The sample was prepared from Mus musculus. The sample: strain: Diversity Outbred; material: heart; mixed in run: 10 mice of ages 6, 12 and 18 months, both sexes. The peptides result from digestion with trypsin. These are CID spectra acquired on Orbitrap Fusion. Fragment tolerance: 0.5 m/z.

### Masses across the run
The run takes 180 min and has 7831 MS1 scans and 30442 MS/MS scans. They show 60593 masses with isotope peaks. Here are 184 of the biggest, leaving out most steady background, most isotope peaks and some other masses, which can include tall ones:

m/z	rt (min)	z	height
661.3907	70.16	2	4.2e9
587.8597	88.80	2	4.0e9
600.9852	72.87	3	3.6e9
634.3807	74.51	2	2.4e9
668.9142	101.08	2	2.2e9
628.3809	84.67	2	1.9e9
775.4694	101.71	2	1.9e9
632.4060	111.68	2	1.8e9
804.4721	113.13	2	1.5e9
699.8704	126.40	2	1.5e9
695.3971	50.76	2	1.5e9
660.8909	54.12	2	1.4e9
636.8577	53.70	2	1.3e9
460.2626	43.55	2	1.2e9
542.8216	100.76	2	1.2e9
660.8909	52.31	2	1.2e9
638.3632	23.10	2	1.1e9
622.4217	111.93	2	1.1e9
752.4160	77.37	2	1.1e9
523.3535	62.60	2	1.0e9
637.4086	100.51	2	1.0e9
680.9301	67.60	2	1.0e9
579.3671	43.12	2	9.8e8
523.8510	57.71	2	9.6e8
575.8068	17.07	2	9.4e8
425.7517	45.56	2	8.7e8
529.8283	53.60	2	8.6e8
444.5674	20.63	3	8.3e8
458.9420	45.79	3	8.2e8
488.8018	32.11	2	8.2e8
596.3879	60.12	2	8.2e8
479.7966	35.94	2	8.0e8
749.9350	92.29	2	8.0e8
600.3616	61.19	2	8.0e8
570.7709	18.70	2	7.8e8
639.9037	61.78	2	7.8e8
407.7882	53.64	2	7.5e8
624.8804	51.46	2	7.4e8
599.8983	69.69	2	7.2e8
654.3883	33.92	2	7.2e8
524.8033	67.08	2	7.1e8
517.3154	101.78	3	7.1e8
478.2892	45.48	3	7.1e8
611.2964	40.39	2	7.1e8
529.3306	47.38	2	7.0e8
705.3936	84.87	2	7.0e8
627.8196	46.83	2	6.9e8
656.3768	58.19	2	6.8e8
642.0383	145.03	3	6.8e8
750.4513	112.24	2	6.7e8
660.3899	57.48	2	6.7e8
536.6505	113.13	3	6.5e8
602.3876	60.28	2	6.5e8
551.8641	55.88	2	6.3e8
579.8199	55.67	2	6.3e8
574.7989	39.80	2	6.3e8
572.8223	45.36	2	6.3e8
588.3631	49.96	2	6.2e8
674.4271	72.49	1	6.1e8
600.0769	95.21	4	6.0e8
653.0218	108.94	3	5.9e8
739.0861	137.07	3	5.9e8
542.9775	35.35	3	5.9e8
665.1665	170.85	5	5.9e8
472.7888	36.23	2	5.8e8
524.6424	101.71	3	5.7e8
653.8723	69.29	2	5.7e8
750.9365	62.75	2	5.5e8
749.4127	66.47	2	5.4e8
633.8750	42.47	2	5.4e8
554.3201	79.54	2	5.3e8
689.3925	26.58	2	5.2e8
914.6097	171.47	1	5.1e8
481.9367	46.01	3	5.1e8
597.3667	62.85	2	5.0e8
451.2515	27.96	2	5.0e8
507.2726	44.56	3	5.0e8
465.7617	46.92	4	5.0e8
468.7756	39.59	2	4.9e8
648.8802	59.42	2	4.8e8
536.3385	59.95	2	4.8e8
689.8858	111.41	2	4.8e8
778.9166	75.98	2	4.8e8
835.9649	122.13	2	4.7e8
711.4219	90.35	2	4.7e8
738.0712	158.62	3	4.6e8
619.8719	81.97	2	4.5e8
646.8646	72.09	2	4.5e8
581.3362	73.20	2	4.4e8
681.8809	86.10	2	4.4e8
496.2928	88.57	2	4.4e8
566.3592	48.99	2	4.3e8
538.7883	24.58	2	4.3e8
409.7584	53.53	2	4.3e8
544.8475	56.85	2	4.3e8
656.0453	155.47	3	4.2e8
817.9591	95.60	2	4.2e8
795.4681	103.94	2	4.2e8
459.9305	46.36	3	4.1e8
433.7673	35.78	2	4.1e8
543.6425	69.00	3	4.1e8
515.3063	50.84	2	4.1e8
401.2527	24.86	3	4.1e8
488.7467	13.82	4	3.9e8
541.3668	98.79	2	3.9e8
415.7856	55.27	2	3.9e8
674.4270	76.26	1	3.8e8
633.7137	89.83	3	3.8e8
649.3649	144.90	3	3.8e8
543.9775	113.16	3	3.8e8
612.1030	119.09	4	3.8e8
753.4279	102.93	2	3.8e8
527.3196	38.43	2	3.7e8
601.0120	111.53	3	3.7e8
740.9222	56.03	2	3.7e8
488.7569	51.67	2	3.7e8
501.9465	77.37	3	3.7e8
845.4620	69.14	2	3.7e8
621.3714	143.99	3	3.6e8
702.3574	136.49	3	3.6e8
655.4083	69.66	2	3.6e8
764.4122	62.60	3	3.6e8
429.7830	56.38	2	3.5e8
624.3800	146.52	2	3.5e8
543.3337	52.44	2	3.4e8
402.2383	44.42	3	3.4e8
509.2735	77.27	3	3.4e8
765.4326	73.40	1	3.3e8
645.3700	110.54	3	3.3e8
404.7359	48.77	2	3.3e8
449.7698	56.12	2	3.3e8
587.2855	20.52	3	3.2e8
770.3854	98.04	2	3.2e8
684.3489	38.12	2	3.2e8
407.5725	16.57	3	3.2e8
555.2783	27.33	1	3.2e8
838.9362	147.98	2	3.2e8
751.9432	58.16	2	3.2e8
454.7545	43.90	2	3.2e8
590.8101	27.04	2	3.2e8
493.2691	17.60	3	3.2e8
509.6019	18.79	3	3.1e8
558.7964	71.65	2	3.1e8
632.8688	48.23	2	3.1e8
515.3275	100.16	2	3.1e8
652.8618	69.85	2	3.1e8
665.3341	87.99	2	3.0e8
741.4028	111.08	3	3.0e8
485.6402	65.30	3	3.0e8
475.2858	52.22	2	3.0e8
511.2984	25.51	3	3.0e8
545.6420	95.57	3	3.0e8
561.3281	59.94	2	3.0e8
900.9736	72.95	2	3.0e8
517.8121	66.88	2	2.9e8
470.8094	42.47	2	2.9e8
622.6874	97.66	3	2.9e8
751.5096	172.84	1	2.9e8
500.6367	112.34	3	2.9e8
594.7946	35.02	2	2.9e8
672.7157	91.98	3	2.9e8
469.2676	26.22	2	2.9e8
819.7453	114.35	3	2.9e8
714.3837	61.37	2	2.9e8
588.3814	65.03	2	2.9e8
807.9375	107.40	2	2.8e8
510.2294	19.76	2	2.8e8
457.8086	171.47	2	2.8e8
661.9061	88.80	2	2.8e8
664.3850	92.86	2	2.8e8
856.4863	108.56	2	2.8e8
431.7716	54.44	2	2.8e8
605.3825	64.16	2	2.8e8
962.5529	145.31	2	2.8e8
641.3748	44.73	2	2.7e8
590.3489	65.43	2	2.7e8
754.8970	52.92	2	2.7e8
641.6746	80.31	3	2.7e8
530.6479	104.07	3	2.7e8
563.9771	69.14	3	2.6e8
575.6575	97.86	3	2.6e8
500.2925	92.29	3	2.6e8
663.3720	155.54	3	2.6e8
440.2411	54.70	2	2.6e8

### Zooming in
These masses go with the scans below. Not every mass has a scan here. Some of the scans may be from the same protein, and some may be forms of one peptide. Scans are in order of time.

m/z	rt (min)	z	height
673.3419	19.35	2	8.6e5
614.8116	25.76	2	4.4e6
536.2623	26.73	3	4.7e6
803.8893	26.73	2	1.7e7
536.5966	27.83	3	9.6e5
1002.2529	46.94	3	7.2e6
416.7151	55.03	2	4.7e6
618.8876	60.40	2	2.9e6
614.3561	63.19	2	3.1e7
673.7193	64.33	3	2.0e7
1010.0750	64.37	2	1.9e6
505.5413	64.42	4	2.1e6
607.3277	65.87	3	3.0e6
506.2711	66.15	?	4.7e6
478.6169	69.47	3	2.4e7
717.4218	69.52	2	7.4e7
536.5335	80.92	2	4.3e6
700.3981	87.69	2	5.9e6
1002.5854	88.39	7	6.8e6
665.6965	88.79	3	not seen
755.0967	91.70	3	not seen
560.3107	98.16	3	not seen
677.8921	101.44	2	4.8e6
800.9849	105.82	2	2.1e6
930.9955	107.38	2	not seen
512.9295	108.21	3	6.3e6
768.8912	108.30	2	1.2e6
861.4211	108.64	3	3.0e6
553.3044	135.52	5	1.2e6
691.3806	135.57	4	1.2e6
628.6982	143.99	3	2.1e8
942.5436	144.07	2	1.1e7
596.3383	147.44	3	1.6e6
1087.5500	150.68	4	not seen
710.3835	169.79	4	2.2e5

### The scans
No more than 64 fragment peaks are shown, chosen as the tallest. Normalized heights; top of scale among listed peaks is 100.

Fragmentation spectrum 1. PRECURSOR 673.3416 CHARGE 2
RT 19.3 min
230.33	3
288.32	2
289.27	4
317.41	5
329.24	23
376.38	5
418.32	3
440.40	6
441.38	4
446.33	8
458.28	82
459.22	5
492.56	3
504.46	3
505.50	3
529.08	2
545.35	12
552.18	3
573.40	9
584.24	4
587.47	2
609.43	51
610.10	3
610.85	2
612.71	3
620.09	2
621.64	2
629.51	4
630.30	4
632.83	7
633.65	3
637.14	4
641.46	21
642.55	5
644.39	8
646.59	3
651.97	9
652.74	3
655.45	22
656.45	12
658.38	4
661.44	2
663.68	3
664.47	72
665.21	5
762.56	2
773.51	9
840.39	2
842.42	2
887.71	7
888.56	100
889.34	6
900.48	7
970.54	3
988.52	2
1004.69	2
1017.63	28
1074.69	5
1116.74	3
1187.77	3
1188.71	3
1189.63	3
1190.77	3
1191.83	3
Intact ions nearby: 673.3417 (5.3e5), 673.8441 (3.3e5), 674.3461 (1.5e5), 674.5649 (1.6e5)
Fragment annotation: 289.27 a1, 317.41 b1, 329.24 y3, 418.32 a2, 440.40 y4-H2O, 446.33 b2, 458.28 y4, 459.22 y4 isotope, 545.35 b3, 573.40 y5, 644.39 b4, 664.47 p-H2O^2, 773.51 b5, 888.56 b6, 900.48 y8, 1017.63 b7, 1074.69 b8
Call: [+229.1629]-SEVVEDEGPR 0.99
From: SH3 domain-binding protein 5-like (Sh3bp5l, Q99LH9)

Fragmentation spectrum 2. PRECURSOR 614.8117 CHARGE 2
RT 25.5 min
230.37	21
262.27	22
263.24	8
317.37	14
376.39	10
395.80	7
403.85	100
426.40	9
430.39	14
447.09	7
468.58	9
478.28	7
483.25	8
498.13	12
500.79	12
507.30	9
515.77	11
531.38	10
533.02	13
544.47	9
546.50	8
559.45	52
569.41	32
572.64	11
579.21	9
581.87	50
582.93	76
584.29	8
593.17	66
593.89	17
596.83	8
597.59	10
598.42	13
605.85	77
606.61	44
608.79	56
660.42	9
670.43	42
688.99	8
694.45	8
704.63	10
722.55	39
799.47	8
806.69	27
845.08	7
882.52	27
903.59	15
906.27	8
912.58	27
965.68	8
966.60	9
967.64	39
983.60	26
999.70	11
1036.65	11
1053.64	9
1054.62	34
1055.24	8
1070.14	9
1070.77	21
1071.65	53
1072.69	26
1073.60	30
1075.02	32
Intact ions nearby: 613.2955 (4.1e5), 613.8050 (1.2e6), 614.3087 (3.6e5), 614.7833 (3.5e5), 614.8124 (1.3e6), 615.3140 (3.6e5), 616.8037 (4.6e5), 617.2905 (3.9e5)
Fragment annotation: 317.37 b1, 430.39 b2, 507.30 y4, 531.38 a3, 559.45 b3, 605.85 p-H2O^2, 670.43 y5, 722.55 b4, 799.47 y6, 882.52 b5, 912.58 y7, 983.60 b6, 1036.65 b7-H2O, 1054.62 b7
Call: [+229.1629]-SLEYC[+57.0215]TAR 0.99
From: Coiled-coil domain-containing protein 141 (Ccdc141, E9Q8Q6)

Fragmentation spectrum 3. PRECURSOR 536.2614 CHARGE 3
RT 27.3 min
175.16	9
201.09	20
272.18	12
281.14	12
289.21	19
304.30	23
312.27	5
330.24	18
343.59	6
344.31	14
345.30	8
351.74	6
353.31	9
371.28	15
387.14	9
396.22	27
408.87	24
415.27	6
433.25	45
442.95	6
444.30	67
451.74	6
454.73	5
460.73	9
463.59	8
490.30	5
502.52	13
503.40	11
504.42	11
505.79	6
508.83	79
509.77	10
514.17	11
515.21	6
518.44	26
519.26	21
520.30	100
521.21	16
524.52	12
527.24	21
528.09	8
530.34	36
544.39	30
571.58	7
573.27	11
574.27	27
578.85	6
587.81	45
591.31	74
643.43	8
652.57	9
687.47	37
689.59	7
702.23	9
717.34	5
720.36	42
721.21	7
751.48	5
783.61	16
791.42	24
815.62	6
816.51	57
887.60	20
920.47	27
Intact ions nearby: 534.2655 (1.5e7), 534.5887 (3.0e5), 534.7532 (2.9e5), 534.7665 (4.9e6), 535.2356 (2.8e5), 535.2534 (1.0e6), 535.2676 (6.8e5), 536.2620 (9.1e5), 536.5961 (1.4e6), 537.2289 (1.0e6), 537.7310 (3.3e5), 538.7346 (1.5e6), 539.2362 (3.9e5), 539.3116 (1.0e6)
Fragment annotation: 175.16 y1, 304.30 y2, 351.74 y6-H2O^2, 396.22 y7^2, 415.27 y3-H2O, 433.25 y3, 444.30 b6^2, 451.74 y8-H2O^2, 460.73 y8^2, 508.83 b7^2, 520.30 y4, 521.21 y4 isotope, 530.34 p-H2O^3, 544.39 b8^2, 573.27 y5-H2O, 574.27 b3 or y5-NH3, 578.85 b9-H2O^2, 587.81 b9^2, 591.31 y5, 643.43 b10-H2O^2, 652.57 b10^2, 687.47 b4, 720.36 y6, 721.21 y6 isotope, 791.42 y7, 816.51 b5, 887.60 b6, 920.47 y8
Call: [+229.1629]-TQDIEAEASEER 0.99
From: Isoform 2 of Sarcalumenin (Srl, Q7TQ48-1)

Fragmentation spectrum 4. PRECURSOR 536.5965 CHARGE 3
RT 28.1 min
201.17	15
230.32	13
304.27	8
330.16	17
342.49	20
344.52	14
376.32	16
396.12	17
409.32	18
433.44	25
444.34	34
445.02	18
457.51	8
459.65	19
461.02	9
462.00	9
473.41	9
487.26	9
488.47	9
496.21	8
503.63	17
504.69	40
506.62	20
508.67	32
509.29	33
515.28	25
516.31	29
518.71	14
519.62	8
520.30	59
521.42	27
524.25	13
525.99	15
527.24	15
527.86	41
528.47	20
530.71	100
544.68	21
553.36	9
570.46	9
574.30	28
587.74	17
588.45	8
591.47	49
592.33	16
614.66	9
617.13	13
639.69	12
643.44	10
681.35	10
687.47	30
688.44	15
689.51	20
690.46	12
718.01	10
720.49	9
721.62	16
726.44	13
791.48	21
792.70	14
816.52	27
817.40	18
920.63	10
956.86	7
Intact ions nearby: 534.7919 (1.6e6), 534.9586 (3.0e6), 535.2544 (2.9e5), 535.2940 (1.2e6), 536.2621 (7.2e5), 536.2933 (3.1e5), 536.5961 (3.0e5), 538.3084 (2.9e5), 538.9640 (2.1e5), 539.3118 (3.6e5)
Fragment annotation: 304.27 y2, 433.44 y3, 444.34 b6^2, 461.02 y8^2, 520.30 y4, 521.42 y4 isotope, 530.71 p-H2O^3, 544.68 b8^2, 574.30 b3 or y5-NH3, 591.47 y5, 592.33 y5 isotope, 687.47 b4, 688.44 b4 isotope, 720.49 y6, 791.48 y7, 816.52 b5, 817.40 b5 isotope, 920.63 y8
Call: [+229.1629]-TQDIEAEASEER via the M+1 peak 0.99
From: Isoform 2 of Sarcalumenin (Srl, Q7TQ48-1)

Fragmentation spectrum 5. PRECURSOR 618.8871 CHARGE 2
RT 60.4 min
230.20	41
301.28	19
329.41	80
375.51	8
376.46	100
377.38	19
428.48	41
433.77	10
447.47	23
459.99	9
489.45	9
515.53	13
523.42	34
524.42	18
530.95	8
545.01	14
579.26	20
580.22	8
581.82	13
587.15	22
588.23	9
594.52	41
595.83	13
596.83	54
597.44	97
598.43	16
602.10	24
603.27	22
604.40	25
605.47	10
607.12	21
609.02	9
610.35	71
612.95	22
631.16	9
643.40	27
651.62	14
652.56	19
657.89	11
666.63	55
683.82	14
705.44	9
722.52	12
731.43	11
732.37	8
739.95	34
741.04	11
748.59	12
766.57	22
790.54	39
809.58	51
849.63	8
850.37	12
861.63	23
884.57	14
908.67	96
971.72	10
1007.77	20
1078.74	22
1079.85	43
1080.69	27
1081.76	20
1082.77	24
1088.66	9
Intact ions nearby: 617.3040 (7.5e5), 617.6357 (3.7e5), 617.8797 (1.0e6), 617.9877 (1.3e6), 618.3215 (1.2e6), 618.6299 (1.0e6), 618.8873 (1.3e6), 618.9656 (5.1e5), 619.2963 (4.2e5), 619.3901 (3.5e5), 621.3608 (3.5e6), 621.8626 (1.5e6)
Fragment annotation: 301.28 a1, 329.41 b1, 376.46 y1, 377.38 y1 isotope, 428.48 b2, 447.47 y2, 515.53 b3, 594.52 y3, 610.35 p-H2O^2, 643.40 b4, 722.52 y4, 790.54 b5, 809.58 y5, 861.63 b6, 908.67 y6
Call: [+229.1629]-VVSQFAK[+229.1629] 0.99
From: Mitochondrial intermediate peptidase (Mipep, A6H611)

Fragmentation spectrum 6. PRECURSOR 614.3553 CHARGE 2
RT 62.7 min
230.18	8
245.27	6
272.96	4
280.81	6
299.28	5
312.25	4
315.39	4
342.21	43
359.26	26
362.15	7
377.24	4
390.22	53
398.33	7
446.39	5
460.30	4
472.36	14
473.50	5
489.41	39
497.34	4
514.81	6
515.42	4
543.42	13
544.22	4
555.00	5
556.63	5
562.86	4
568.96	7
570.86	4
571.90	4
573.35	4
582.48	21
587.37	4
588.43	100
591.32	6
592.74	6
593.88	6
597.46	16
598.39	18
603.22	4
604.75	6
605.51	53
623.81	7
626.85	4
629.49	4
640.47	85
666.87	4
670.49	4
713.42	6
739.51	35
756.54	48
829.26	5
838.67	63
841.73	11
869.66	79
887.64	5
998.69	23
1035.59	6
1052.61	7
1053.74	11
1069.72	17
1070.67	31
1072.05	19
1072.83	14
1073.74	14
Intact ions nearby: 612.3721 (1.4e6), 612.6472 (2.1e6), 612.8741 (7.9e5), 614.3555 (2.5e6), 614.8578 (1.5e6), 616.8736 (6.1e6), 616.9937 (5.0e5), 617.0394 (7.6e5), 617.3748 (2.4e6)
Fragment annotation: 245.27 y2-NH3, 359.26 y3, 390.22 b1, 472.36 y4, 473.50 y4 isotope, 489.41 b2, 543.42 y5, 544.22 y5 isotope, 588.43 b3, 605.51 p-H2O^2, 640.47 y6, 739.51 y7, 756.54 b5, 838.67 y8, 869.66 b6, 1035.59 b8-H2O, 1053.74 b8
Call: [+229.1629]-C[+57.0215]VVPALPSR 0.99
From: Nascent polypeptide-associated complex subunit alpha, muscle-specific form (Naca, P70670)

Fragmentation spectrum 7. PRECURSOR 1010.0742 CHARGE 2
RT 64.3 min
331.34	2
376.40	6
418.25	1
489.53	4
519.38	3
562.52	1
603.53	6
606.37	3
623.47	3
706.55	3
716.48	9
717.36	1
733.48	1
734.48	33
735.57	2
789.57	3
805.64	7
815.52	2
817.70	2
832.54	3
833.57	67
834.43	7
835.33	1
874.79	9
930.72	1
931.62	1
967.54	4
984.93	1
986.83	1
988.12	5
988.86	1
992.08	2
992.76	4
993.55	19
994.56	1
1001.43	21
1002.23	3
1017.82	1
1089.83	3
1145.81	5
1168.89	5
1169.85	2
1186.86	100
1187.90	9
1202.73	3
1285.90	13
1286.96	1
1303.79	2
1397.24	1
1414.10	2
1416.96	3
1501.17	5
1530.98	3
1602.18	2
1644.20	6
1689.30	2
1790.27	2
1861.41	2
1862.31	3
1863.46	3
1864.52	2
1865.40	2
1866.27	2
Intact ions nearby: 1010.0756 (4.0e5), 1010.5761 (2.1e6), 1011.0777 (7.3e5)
Fragment annotation: 331.34 b1, 376.40 y1, 489.53 y2, 519.38 b3, 603.53 y3, 606.37 b4, 706.55 a5, 716.48 b5-H2O, 717.36 b5-H2O isotope, 734.48 b5, 735.57 b5 isotope, 805.64 a6, 815.52 b6-H2O, 817.70 y5, 833.57 b6, 834.43 b6 isotope, 874.79 y6, 930.72 b7, 1001.43 p-H2O^2, 1089.83 y8, 1145.81 b9, 1168.89 y9-H2O, 1186.86 y9, 1187.90 y9 isotope, 1202.73 b10, 1285.90 y10, 1286.96 y10 isotope, 1303.79 b11, 1414.10 y11, 1416.96 b12, 1530.98 b13, 1644.20 b14
Call: [+229.1629]-TSTSQVPSQGTLNLK[+229.1629] 0.99
From: Nascent polypeptide-associated complex subunit alpha, muscle-specific form (Naca, P70670)

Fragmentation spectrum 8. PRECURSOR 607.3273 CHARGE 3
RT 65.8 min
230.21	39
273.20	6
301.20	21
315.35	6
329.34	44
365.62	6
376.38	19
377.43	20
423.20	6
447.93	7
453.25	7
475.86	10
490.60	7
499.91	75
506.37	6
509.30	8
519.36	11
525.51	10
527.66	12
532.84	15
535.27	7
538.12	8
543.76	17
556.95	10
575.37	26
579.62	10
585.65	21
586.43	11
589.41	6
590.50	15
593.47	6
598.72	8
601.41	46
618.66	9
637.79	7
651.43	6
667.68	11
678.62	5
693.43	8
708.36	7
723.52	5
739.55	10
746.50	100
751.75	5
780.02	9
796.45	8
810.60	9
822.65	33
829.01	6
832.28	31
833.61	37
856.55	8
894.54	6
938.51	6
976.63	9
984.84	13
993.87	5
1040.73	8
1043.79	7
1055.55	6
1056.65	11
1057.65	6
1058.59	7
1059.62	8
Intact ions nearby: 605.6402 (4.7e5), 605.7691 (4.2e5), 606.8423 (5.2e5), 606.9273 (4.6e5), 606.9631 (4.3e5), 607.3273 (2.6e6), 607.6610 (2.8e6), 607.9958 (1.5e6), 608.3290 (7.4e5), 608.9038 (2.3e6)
Fragment annotation: 329.34 b1, 376.38 y7-H2O^2, 499.91 y9^2, 519.36 y5, 525.51 b3, 618.66 y6, 651.43 b10^2, 693.43 b5, 746.50 y14^2, 780.02 b13^2, 822.65 b6
Call: [+229.1629]-VPVPAETQEVAVSSR with a sodium ion in place of a proton (+21.982 Da) (unlocalised) 0.90
From: Nascent polypeptide-associated complex subunit alpha, muscle-specific form (Naca, P70670)

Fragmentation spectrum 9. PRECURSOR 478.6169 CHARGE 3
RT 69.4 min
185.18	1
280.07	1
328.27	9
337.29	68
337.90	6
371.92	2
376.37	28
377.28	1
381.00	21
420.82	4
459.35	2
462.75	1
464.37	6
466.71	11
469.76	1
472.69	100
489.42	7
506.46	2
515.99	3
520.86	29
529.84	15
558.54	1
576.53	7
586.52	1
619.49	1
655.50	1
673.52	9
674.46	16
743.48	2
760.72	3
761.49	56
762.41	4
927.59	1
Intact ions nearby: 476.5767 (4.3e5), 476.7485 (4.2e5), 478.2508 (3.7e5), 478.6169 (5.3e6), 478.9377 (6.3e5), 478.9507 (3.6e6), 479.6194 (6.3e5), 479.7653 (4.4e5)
Fragment annotation: 328.27 y4-H2O^2, 337.29 y4^2, 371.92 y5-H2O^2, 376.37 y1, 377.28 y1 isotope, 381.00 y5^2, 420.82 b6-H2O^2, 464.37 b7-H2O^2, 472.69 p-H2O^3, 489.42 y2, 506.46 b2, 520.86 b8-H2O^2, 529.84 b8^2, 576.53 y3, 673.52 y4, 674.46 b4, 760.72 y5, 761.49 b5, 762.41 b5 isotope
Call: [+229.1629]-EFPASPSIK[+229.1629] 0.99
From: Nascent polypeptide-associated complex subunit alpha, muscle-specific form (Naca, P70670)

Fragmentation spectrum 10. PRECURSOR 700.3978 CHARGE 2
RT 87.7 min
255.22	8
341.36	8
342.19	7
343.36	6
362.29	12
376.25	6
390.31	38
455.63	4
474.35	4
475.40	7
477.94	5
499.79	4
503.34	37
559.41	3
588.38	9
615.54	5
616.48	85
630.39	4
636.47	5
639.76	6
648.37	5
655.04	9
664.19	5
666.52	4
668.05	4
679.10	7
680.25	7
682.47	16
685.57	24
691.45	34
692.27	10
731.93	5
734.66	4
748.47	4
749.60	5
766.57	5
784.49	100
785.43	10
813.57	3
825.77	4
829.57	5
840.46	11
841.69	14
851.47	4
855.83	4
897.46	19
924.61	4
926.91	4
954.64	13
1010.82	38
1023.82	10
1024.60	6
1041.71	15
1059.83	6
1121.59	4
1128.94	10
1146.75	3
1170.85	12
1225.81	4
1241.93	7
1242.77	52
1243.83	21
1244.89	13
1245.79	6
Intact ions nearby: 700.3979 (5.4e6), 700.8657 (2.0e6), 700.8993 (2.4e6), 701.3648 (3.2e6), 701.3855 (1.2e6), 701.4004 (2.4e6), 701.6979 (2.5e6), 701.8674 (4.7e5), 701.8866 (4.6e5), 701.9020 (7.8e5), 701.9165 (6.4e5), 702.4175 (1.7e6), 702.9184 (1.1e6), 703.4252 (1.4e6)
Fragment annotation: 255.22 y2-NH3, 341.36 y3-H2O, 362.29 a1, 390.31 b1, 475.40 a2, 503.34 b2, 559.41 y5, 588.38 a3, 616.48 b3, 685.57 a4, 691.45 p-H2O^2, 766.57 y7-H2O, 784.49 y7, 785.43 y7 isotope, 813.57 a5, 841.69 b5, 897.46 y8, 954.64 b6, 1010.82 y9, 1023.82 b7-H2O, 1041.71 b7, 1225.81 b9
Call: [+229.1629]-C[+57.0215]LLPQLSSPR 0.99
From: Cullin-associated NEDD8-dissociated protein 2 (Cand2, Q6ZQ73)

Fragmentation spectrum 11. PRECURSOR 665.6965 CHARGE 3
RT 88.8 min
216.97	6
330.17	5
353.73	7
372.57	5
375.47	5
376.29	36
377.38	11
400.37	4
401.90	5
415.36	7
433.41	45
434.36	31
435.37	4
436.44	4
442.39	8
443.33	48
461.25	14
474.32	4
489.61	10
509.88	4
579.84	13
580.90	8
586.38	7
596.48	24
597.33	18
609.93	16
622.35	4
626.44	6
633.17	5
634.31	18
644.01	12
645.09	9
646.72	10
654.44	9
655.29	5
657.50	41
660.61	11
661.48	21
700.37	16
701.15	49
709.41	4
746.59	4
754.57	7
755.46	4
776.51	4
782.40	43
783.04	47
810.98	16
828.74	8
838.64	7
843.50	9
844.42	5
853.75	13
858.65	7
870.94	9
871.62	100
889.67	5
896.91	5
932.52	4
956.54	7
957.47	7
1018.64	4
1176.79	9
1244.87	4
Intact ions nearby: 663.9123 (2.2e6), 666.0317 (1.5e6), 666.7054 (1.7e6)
Fragment annotation: 376.29 y1, 377.38 y1 isotope, 415.36 y2-H2O, 433.41 y2, 596.48 y3, 644.01 b11^2, 646.72 y10^2, 700.37 b12^2, 709.41 y4, 838.64 y5, 956.54 b8-NH3
Call: [+229.1629]-AEGSEAAQLAEIYGK[+229.1629] 0.99
From: ATP-binding cassette sub-family F member 3 (Abcf3, Q8K268)

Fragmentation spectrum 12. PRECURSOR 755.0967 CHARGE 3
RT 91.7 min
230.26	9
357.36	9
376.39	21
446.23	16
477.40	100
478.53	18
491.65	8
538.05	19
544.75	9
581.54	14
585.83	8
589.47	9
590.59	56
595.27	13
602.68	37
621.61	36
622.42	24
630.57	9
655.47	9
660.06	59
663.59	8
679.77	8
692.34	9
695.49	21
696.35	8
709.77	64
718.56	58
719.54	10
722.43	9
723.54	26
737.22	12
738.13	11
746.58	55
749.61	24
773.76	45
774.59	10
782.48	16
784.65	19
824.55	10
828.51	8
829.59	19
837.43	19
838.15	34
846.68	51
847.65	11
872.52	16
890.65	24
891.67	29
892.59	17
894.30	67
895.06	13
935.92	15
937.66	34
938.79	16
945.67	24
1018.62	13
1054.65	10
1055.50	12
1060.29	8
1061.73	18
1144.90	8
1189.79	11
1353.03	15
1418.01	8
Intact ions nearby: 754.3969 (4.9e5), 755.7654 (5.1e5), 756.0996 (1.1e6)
Fragment annotation: 376.39 y1, 477.40 y2, 478.53 y2 isotope, 538.05 b7^2, 590.59 y3, 602.68 b8^2, 660.06 b9^2, 709.77 b10^2, 718.56 y4, 719.54 y4 isotope, 773.76 b11^2, 784.65 y11^2, 824.55 b5, 829.59 y5-NH3, 837.43 b12^2, 846.68 y5, 847.65 y5 isotope, 894.30 b13^2, 937.66 b6, 938.79 b6 isotope, 945.67 y6, 1189.79 y8
Call: [+229.1629]-PQLQQLHEDVQQITK[+229.1629] 0.99
From: Coiled-coil domain-containing protein 141 (Ccdc141, E9Q8Q6)

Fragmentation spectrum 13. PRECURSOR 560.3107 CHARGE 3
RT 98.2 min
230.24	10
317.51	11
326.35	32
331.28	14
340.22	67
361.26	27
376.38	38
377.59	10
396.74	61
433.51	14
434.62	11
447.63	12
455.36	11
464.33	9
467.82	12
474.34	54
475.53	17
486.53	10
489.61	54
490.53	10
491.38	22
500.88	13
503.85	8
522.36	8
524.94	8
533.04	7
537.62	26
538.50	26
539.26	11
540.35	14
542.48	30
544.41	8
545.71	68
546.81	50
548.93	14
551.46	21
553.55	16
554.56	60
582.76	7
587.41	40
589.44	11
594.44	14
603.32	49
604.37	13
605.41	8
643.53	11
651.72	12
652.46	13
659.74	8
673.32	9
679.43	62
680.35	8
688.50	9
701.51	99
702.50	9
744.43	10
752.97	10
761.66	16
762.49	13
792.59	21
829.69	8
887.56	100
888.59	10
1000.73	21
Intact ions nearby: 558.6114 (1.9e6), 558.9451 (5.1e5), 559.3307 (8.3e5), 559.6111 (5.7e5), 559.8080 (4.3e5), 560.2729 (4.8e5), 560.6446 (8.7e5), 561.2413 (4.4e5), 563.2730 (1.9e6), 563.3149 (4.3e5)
Fragment annotation: 340.22 b4^2, 361.26 y3, 396.74 b5^2, 455.36 b2, 474.34 y4, 475.53 y4 isotope, 489.61 b6^2, 500.88 y8^2, 542.48 b3, 554.56 p-H2O^3, 587.41 y5, 594.44 b8-H2O^2, 603.32 b8^2, 679.43 b4, 680.35 b4 isotope, 688.50 b10^2, 701.51 y6, 702.50 y6 isotope, 752.97 b11^2, 792.59 b5, 887.56 y7, 888.59 y7 isotope, 1000.73 y8
Call: [+229.1629]-PQSHLWNLLGER 0.99
From: Mitochondrial intermediate peptidase (Mipep, A6H611)

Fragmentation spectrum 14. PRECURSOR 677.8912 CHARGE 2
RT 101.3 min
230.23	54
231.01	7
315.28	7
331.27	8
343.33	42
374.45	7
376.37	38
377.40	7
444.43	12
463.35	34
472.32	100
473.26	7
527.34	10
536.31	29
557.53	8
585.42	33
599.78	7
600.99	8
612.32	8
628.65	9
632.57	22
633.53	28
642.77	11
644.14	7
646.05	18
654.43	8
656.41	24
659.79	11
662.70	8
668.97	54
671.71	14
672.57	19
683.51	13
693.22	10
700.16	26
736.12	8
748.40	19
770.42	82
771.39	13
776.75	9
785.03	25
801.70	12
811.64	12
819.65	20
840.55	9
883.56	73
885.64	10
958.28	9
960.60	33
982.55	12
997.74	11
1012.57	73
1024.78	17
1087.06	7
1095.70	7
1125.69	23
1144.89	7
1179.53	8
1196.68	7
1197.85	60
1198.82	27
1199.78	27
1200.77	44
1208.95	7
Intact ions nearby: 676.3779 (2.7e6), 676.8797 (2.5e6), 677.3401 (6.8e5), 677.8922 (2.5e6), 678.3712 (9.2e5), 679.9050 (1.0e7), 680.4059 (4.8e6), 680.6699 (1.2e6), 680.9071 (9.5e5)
Fragment annotation: 315.28 a1, 343.33 b1, 376.37 y1, 377.40 y1 isotope, 444.43 a2, 472.32 b2, 473.26 b2 isotope, 536.31 y2, 557.53 a3, 585.42 b3, 654.43 b4-H2O, 668.97 p-H2O^2, 672.57 b4, 683.51 y3, 770.42 y4, 771.39 y4 isotope, 819.65 b5, 883.56 y5, 1012.57 y6
Call: [+229.1629]-LELSFC[+57.0215]K[+229.1629] 0.99
From: N-myc-interactor (Nmi, O35309)

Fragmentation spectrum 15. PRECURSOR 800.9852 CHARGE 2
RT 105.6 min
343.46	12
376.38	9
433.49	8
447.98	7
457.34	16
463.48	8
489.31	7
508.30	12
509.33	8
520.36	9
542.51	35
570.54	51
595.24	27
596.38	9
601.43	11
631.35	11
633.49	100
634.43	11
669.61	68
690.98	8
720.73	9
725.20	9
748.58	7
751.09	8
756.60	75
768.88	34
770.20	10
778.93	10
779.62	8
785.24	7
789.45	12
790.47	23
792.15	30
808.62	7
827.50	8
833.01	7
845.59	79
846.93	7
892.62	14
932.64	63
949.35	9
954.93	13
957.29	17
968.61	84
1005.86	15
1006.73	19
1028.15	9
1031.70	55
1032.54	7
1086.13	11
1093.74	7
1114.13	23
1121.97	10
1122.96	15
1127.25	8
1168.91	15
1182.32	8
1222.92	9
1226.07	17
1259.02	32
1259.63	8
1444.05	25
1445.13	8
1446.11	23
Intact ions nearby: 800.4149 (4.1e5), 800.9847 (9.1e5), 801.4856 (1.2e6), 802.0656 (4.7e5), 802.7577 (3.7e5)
Fragment annotation: 343.46 b1, 376.38 y1, 433.49 y2, 457.34 b2, 520.36 y3, 542.51 a3, 570.54 b3, 633.49 y4, 634.43 y4 isotope, 669.61 b4, 748.58 y5, 756.60 b5, 792.15 p-H2O^2, 827.50 y6-H2O, 845.59 y6, 932.64 y7, 968.61 b7, 1031.70 y8, 1032.54 y8 isotope, 1168.91 b9, 1259.02 y10
Call: [+229.1629]-LNIVSPDLSGK[+229.1629] 0.99
From: Endoglin (Eng, Q63961)

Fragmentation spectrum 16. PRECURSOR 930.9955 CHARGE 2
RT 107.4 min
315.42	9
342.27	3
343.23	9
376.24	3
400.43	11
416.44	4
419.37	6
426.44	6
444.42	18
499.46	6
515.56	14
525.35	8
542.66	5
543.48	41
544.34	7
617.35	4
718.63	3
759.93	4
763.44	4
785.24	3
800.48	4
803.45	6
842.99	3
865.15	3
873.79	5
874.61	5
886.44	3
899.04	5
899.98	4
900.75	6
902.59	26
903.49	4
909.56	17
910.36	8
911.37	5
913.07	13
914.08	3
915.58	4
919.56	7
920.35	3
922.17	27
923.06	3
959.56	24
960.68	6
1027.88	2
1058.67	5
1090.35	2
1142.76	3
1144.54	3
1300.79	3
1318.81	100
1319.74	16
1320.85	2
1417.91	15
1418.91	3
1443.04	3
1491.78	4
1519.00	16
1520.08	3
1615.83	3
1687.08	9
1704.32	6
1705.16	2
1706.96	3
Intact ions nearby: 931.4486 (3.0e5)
Fragment annotation: 315.42 a1, 343.23 b1, 416.44 a2, 419.37 y3, 426.44 b2-H2O, 444.42 b2, 515.56 a3, 525.35 b3-H2O, 543.48 b3, 544.34 b3 isotope, 617.35 y5-H2O, 803.45 b5, 902.59 b6, 903.49 b6 isotope, 922.17 p-H2O^2, 959.56 y8, 960.68 y8 isotope, 1058.67 y9, 1300.79 y11-H2O, 1318.81 y11, 1319.74 y11 isotope, 1417.91 y12, 1418.91 y12 isotope, 1443.04 b11, 1519.00 y13, 1520.08 y13 isotope, 1687.08 b13
Call: [+229.1629]-LTVPYVPQVTDEDR 0.99
From: Protein EFR3 homolog A (Efr3a, Q8BG67)

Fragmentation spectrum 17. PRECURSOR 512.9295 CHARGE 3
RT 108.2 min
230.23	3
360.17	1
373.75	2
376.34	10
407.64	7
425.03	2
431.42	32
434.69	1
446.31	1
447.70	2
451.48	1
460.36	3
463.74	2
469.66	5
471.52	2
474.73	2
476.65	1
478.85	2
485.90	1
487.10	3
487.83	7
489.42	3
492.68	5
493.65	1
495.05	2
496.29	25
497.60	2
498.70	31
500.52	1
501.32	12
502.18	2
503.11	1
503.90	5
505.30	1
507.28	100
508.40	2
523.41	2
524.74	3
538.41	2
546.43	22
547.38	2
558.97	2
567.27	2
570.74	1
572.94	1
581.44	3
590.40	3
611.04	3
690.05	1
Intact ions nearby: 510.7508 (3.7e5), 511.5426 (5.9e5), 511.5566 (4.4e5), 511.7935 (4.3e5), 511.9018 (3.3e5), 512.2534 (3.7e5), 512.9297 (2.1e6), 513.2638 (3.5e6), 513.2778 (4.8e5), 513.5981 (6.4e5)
Fragment annotation: 376.34 y1, 489.42 y2, 496.29 b9^2, 507.28 p-H2O^3, 546.43 y3, 547.38 y3 isotope, 590.40 y9^2
Call: [+42.0106]-MALNSSTEDGIK[+229.1629] 0.99
From: Type-1 angiotensin II receptor A (Agtr1a, P29754)

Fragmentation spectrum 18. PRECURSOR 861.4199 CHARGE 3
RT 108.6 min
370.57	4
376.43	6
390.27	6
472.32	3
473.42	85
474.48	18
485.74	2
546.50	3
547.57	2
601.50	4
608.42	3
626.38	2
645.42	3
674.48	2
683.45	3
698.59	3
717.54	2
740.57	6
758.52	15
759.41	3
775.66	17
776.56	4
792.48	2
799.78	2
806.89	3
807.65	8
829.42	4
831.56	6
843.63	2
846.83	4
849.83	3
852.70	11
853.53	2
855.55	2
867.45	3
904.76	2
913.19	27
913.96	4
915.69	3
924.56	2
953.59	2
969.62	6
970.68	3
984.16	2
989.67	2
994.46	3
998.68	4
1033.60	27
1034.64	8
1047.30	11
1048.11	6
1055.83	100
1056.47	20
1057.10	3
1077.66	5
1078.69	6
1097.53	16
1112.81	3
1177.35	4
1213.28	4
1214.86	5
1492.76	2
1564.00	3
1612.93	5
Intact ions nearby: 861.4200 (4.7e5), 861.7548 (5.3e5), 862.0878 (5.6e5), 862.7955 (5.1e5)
Fragment annotation: nothing assigned
Call: unidentified

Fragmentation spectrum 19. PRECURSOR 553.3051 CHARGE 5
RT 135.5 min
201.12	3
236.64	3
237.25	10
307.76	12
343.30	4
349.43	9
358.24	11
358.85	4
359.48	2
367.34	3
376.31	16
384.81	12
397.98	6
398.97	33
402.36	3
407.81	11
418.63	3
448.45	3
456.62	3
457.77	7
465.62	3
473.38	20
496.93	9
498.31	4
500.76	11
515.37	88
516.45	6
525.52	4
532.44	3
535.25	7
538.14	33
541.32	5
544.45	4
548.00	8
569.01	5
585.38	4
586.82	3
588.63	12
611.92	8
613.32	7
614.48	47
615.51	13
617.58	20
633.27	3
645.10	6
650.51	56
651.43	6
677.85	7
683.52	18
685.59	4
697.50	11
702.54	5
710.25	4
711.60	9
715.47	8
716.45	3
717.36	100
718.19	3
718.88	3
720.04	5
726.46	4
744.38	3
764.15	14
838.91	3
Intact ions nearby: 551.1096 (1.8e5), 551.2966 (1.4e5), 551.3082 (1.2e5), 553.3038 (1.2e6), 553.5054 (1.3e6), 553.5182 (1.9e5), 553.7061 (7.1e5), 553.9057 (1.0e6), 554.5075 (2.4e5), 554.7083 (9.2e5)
Fragment annotation: 237.25 y2^2, 307.76 b4^2, 358.24 y1-H2O or b5^2, 376.31 y1, 402.36 b2, 407.81 b6^2, 473.38 y2, 515.37 b3, 516.45 b3 isotope, 588.63 y13^3, 614.48 b4, 615.51 b4 isotope, 617.58 y14^3, 650.51 y15^3, 683.52 y16^3, 697.50 b5-H2O, 715.47 b5, 717.36 y17^3
Call: [+229.1629]-GDIVTVVSPALLDRETLENPK[+229.1629] with a calcium ion in place of two protons (+37.947 Da); the site is not settled 0.90
From: Cadherin-13 (Cdh13, Q9WTR5)

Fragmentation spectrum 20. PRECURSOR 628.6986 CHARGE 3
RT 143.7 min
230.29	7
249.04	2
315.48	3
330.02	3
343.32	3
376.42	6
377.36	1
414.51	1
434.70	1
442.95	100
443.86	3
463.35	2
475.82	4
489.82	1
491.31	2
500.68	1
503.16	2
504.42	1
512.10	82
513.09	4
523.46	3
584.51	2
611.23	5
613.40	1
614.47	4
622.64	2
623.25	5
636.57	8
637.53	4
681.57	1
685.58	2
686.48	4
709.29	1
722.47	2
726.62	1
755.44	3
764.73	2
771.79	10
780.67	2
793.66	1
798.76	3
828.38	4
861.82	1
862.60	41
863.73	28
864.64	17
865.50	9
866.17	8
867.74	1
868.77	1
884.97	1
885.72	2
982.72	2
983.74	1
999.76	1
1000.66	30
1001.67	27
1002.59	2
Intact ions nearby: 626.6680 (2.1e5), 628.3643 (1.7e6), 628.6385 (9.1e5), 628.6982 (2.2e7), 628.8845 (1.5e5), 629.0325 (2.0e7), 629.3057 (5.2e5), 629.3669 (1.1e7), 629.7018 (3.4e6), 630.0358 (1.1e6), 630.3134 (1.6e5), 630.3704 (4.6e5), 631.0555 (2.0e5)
Fragment annotation: 315.48 a1, 343.32 b1, 376.42 y1, 377.36 y1 isotope, 442.95 y5^2, 523.46 y2, 636.57 y3, 637.53 y3 isotope, 686.48 y10^2, 771.79 y12^2, 780.67 b6-H2O, 798.76 b6, 1000.66 b8
Call: [+229.1629]-IVAATLSDPELFK[+229.1629] with a sodium ion in place of a proton (+21.982 Da) (unlocalised) 0.90
From: Aspartate aminotransferase, cytoplasmic (Got1, P05201)

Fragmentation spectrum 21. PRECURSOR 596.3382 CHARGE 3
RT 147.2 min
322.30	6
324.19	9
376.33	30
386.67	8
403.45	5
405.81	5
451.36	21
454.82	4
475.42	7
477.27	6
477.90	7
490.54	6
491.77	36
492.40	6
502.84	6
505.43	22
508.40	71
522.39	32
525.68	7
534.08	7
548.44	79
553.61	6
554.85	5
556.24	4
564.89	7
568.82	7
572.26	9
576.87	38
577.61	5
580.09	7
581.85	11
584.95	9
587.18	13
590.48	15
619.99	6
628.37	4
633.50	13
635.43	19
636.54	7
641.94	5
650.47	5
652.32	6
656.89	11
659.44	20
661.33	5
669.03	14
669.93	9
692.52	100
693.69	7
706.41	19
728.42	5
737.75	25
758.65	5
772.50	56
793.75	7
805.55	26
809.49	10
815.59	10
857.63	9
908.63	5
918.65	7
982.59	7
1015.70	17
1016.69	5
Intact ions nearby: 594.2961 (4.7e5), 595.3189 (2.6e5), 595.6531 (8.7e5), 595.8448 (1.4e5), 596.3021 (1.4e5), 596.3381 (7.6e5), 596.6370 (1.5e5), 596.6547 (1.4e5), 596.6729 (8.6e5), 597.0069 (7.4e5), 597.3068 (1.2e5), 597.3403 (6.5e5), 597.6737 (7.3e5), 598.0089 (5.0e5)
Fragment annotation: 322.30 y2, 403.45 y7^2, 451.36 y3, 491.77 b6^2, 508.40 y9^2, 522.39 y4, 548.44 b7^2, 564.89 y10^2, 576.87 b8^2, 590.48 p-H2O^3, 633.50 b9^2, 635.43 y5, 636.54 y5 isotope, 659.44 b3, 669.03 b10^2, 692.52 y6, 693.69 y6 isotope, 772.50 b4, 805.55 y7, 918.65 y8, 982.59 b6, 1015.70 y9, 1016.69 y9 isotope
Call: [+229.1629]-HEYLPILGLAEFR 0.99
From: Aspartate aminotransferase, cytoplasmic (Got1, P05201)

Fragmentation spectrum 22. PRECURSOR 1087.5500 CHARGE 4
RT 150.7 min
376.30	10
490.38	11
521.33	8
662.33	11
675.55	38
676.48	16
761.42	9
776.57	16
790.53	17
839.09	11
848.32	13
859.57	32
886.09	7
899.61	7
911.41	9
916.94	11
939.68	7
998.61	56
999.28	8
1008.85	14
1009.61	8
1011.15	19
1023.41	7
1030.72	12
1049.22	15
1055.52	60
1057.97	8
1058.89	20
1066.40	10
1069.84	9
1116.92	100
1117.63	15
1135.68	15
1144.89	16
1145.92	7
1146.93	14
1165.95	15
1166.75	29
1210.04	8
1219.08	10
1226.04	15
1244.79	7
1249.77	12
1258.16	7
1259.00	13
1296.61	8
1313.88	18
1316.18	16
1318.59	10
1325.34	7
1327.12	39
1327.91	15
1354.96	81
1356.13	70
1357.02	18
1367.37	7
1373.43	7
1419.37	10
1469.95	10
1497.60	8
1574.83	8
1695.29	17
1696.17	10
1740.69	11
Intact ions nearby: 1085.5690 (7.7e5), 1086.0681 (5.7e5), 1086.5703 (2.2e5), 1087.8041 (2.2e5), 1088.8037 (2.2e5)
Fragment annotation: 376.30 y1, 662.33 b4, 675.55 y3, 676.48 y3 isotope, 776.57 b5, 790.53 y4, 848.32 y13^2, 859.57 b13^2, 916.94 y14^2, 939.68 b6, 998.61 b25^3, 1008.85 y16^2, 1011.15 b16^2, 1049.22 y17-H2O^2, 1069.84 y7-H2O, 1116.92 b18^2, 1135.68 b8, 1144.89 y8, 1145.92 y8 isotope, 1166.75 b19^2, 1249.77 b21-H2O^2, 1259.00 b21^2, 1313.88 b10-H2O, 1327.12 b22^2, 1354.96 y10, 1356.13 y10 isotope, 1373.43 y23^2, 1469.95 y11, 1497.60 b25^2, 1695.29 y13, 1696.17 y13 isotope
Call: [+229.1629]-ATPYNYPVPVRDDGN[+0.9840]MPDVPSHPQDPLGPSLDWLK[+229.1629] 0.75; or [+229.1629]-ATPYNYPVPVRDDGNMPDVPSHPQDPLGPSLDWLK[+229.1629] via the M+1 peak 0.20
From: NADH dehydrogenase [ubiquinone] 1 alpha subcomplex subunit 3 (Ndufa3, Q9CQ91)

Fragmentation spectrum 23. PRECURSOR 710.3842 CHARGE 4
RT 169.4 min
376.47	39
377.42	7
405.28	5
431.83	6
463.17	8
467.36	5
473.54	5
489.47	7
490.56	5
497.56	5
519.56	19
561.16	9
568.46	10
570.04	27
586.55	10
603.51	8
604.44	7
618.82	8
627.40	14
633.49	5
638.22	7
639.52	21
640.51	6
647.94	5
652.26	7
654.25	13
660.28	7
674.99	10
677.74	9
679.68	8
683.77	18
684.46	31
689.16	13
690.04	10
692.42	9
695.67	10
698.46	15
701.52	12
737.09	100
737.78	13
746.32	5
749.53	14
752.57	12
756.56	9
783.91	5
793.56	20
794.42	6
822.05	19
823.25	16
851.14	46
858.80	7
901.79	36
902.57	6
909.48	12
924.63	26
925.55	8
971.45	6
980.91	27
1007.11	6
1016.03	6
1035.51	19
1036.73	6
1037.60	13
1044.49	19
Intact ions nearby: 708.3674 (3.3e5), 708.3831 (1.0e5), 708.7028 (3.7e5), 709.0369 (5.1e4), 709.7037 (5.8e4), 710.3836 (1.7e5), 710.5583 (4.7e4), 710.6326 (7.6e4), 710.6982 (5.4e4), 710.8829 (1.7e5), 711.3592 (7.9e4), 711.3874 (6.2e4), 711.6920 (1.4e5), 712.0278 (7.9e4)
Fragment annotation: 497.56 b3, 568.46 b4, 639.52 b5, 640.51 b5 isotope, 674.99 b12-H2O^2, 677.74 y18^3, 737.09 y13^2, 752.57 b6, 793.56 y14^2, 851.14 y15^2, 901.79 y16^2, 924.63 b8, 925.55 b8 isotope, 1037.60 b9, 1044.49 y19^2
Call: [+229.1629]-PAVAALGDLTDLPTYEHIQAALSSR 0.99
From: Mitochondrial-processing peptidase subunit alpha (Pmpca, Q9DC61)

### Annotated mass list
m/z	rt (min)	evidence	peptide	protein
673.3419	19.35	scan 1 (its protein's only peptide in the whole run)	[+229.1629]-SEVVEDEGPR	Sh3bp5l (rests on one peptide)
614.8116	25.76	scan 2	[+229.1629]-SLEYC[+57.0215]TAR	Ccdc141
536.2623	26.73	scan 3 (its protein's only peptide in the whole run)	[+229.1629]-TQDIEAEASEER	Srl (rests on one peptide)
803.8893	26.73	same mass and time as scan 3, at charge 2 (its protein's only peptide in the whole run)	[+229.1629]-TQDIEAEASEER	Srl (rests on one peptide)
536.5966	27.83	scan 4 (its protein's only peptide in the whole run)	[+229.1629]-TQDIEAEASEER via the M+1 peak	Srl (rests on one peptide)
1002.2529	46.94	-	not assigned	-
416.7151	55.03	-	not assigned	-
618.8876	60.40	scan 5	[+229.1629]-VVSQFAK[+229.1629]	Mipep
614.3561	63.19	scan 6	[+229.1629]-C[+57.0215]VVPALPSR	Naca
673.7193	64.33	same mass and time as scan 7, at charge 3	[+229.1629]-TSTSQVPSQGTLNLK[+229.1629]	Naca
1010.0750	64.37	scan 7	[+229.1629]-TSTSQVPSQGTLNLK[+229.1629]	Naca
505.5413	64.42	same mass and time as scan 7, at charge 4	[+229.1629]-TSTSQVPSQGTLNLK[+229.1629]	Naca
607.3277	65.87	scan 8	[+229.1629]-VPVPAETQEVAVSSR and a sodium ion in place of a proton (+21.982 Da), position not fixed by the fragments	Naca
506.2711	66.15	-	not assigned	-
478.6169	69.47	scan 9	[+229.1629]-EFPASPSIK[+229.1629]	Naca
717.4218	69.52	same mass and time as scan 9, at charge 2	[+229.1629]-EFPASPSIK[+229.1629]	Naca
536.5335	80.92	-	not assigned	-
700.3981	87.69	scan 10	[+229.1629]-C[+57.0215]LLPQLSSPR	Cand2
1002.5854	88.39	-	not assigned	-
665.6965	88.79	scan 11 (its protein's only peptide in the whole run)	[+229.1629]-AEGSEAAQLAEIYGK[+229.1629]	Abcf3 (rests on one peptide)
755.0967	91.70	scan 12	[+229.1629]-PQLQQLHEDVQQITK[+229.1629]	Ccdc141
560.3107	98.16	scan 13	[+229.1629]-PQSHLWNLLGER	Mipep
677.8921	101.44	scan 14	[+229.1629]-LELSFC[+57.0215]K[+229.1629]	Nmi
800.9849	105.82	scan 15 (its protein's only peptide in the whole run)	[+229.1629]-LNIVSPDLSGK[+229.1629]	Eng (rests on one peptide)
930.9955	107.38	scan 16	[+229.1629]-LTVPYVPQVTDEDR	Efr3a
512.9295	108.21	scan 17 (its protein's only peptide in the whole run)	[+42.0106]-MALNSSTEDGIK[+229.1629]	Agtr1a (rests on one peptide)
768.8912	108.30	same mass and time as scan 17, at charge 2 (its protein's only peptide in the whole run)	[+42.0106]-MALNSSTEDGIK[+229.1629]	Agtr1a (rests on one peptide)
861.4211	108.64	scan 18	not assigned	-
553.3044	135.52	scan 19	[+229.1629]-GDIVTVVSPALLDRETLENPK[+229.1629] and a calcium ion in place of two protons (+37.947 Da), position not fixed by the fragments	Cdh13
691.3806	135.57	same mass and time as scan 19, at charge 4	[+229.1629]-GDIVTVVSPALLDRETLENPK[+229.1629] and a calcium ion in place of two protons (+37.947 Da), position not fixed by the fragments	Cdh13
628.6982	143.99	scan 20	[+229.1629]-IVAATLSDPELFK[+229.1629] + a sodium ion in place of a proton (+21.982 Da) (site open)	Got1
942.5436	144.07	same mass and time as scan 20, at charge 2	[+229.1629]-IVAATLSDPELFK[+229.1629] + a sodium ion in place of a proton (+21.982 Da) (site open)	Got1
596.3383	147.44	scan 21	[+229.1629]-HEYLPILGLAEFR	Got1
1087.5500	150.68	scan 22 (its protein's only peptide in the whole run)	[+229.1629]-ATPYNYPVPVRDDGN[+0.9840]MPDVPSHPQDPLGPSLDWLK[+229.1629] (modification uncertain)	Ndufa3 (rests on one peptide)
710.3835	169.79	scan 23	[+229.1629]-PAVAALGDLTDLPTYEHIQAALSSR	Pmpca

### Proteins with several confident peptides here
- Scans 2 and 12: 2 peptides of Coiled-coil domain-containing protein 141 (Ccdc141, E9Q8Q6). These scans cover residues 732-746 and 896-903 of its 1531 residues.
- Scans 5 and 13: 2 peptides of Mitochondrial intermediate peptidase (Mipep, A6H611). These scans cover residues 49-60 and 537-543 of its 711 residues.
- Scans 6, 7, 8 and 9: 4 peptides of Nascent polypeptide-associated complex subunit alpha, muscle-specific form (Naca, P70670). These scans cover residues 179-193, 322-330, 1529-1543 and 1600-1608 of its 2187 residues.
- Scans 20 and 21: 2 peptides of Aspartate aminotransferase, cytoplasmic (Got1, P05201). These scans cover residues 69-81 and 306-318 of its 413 residues.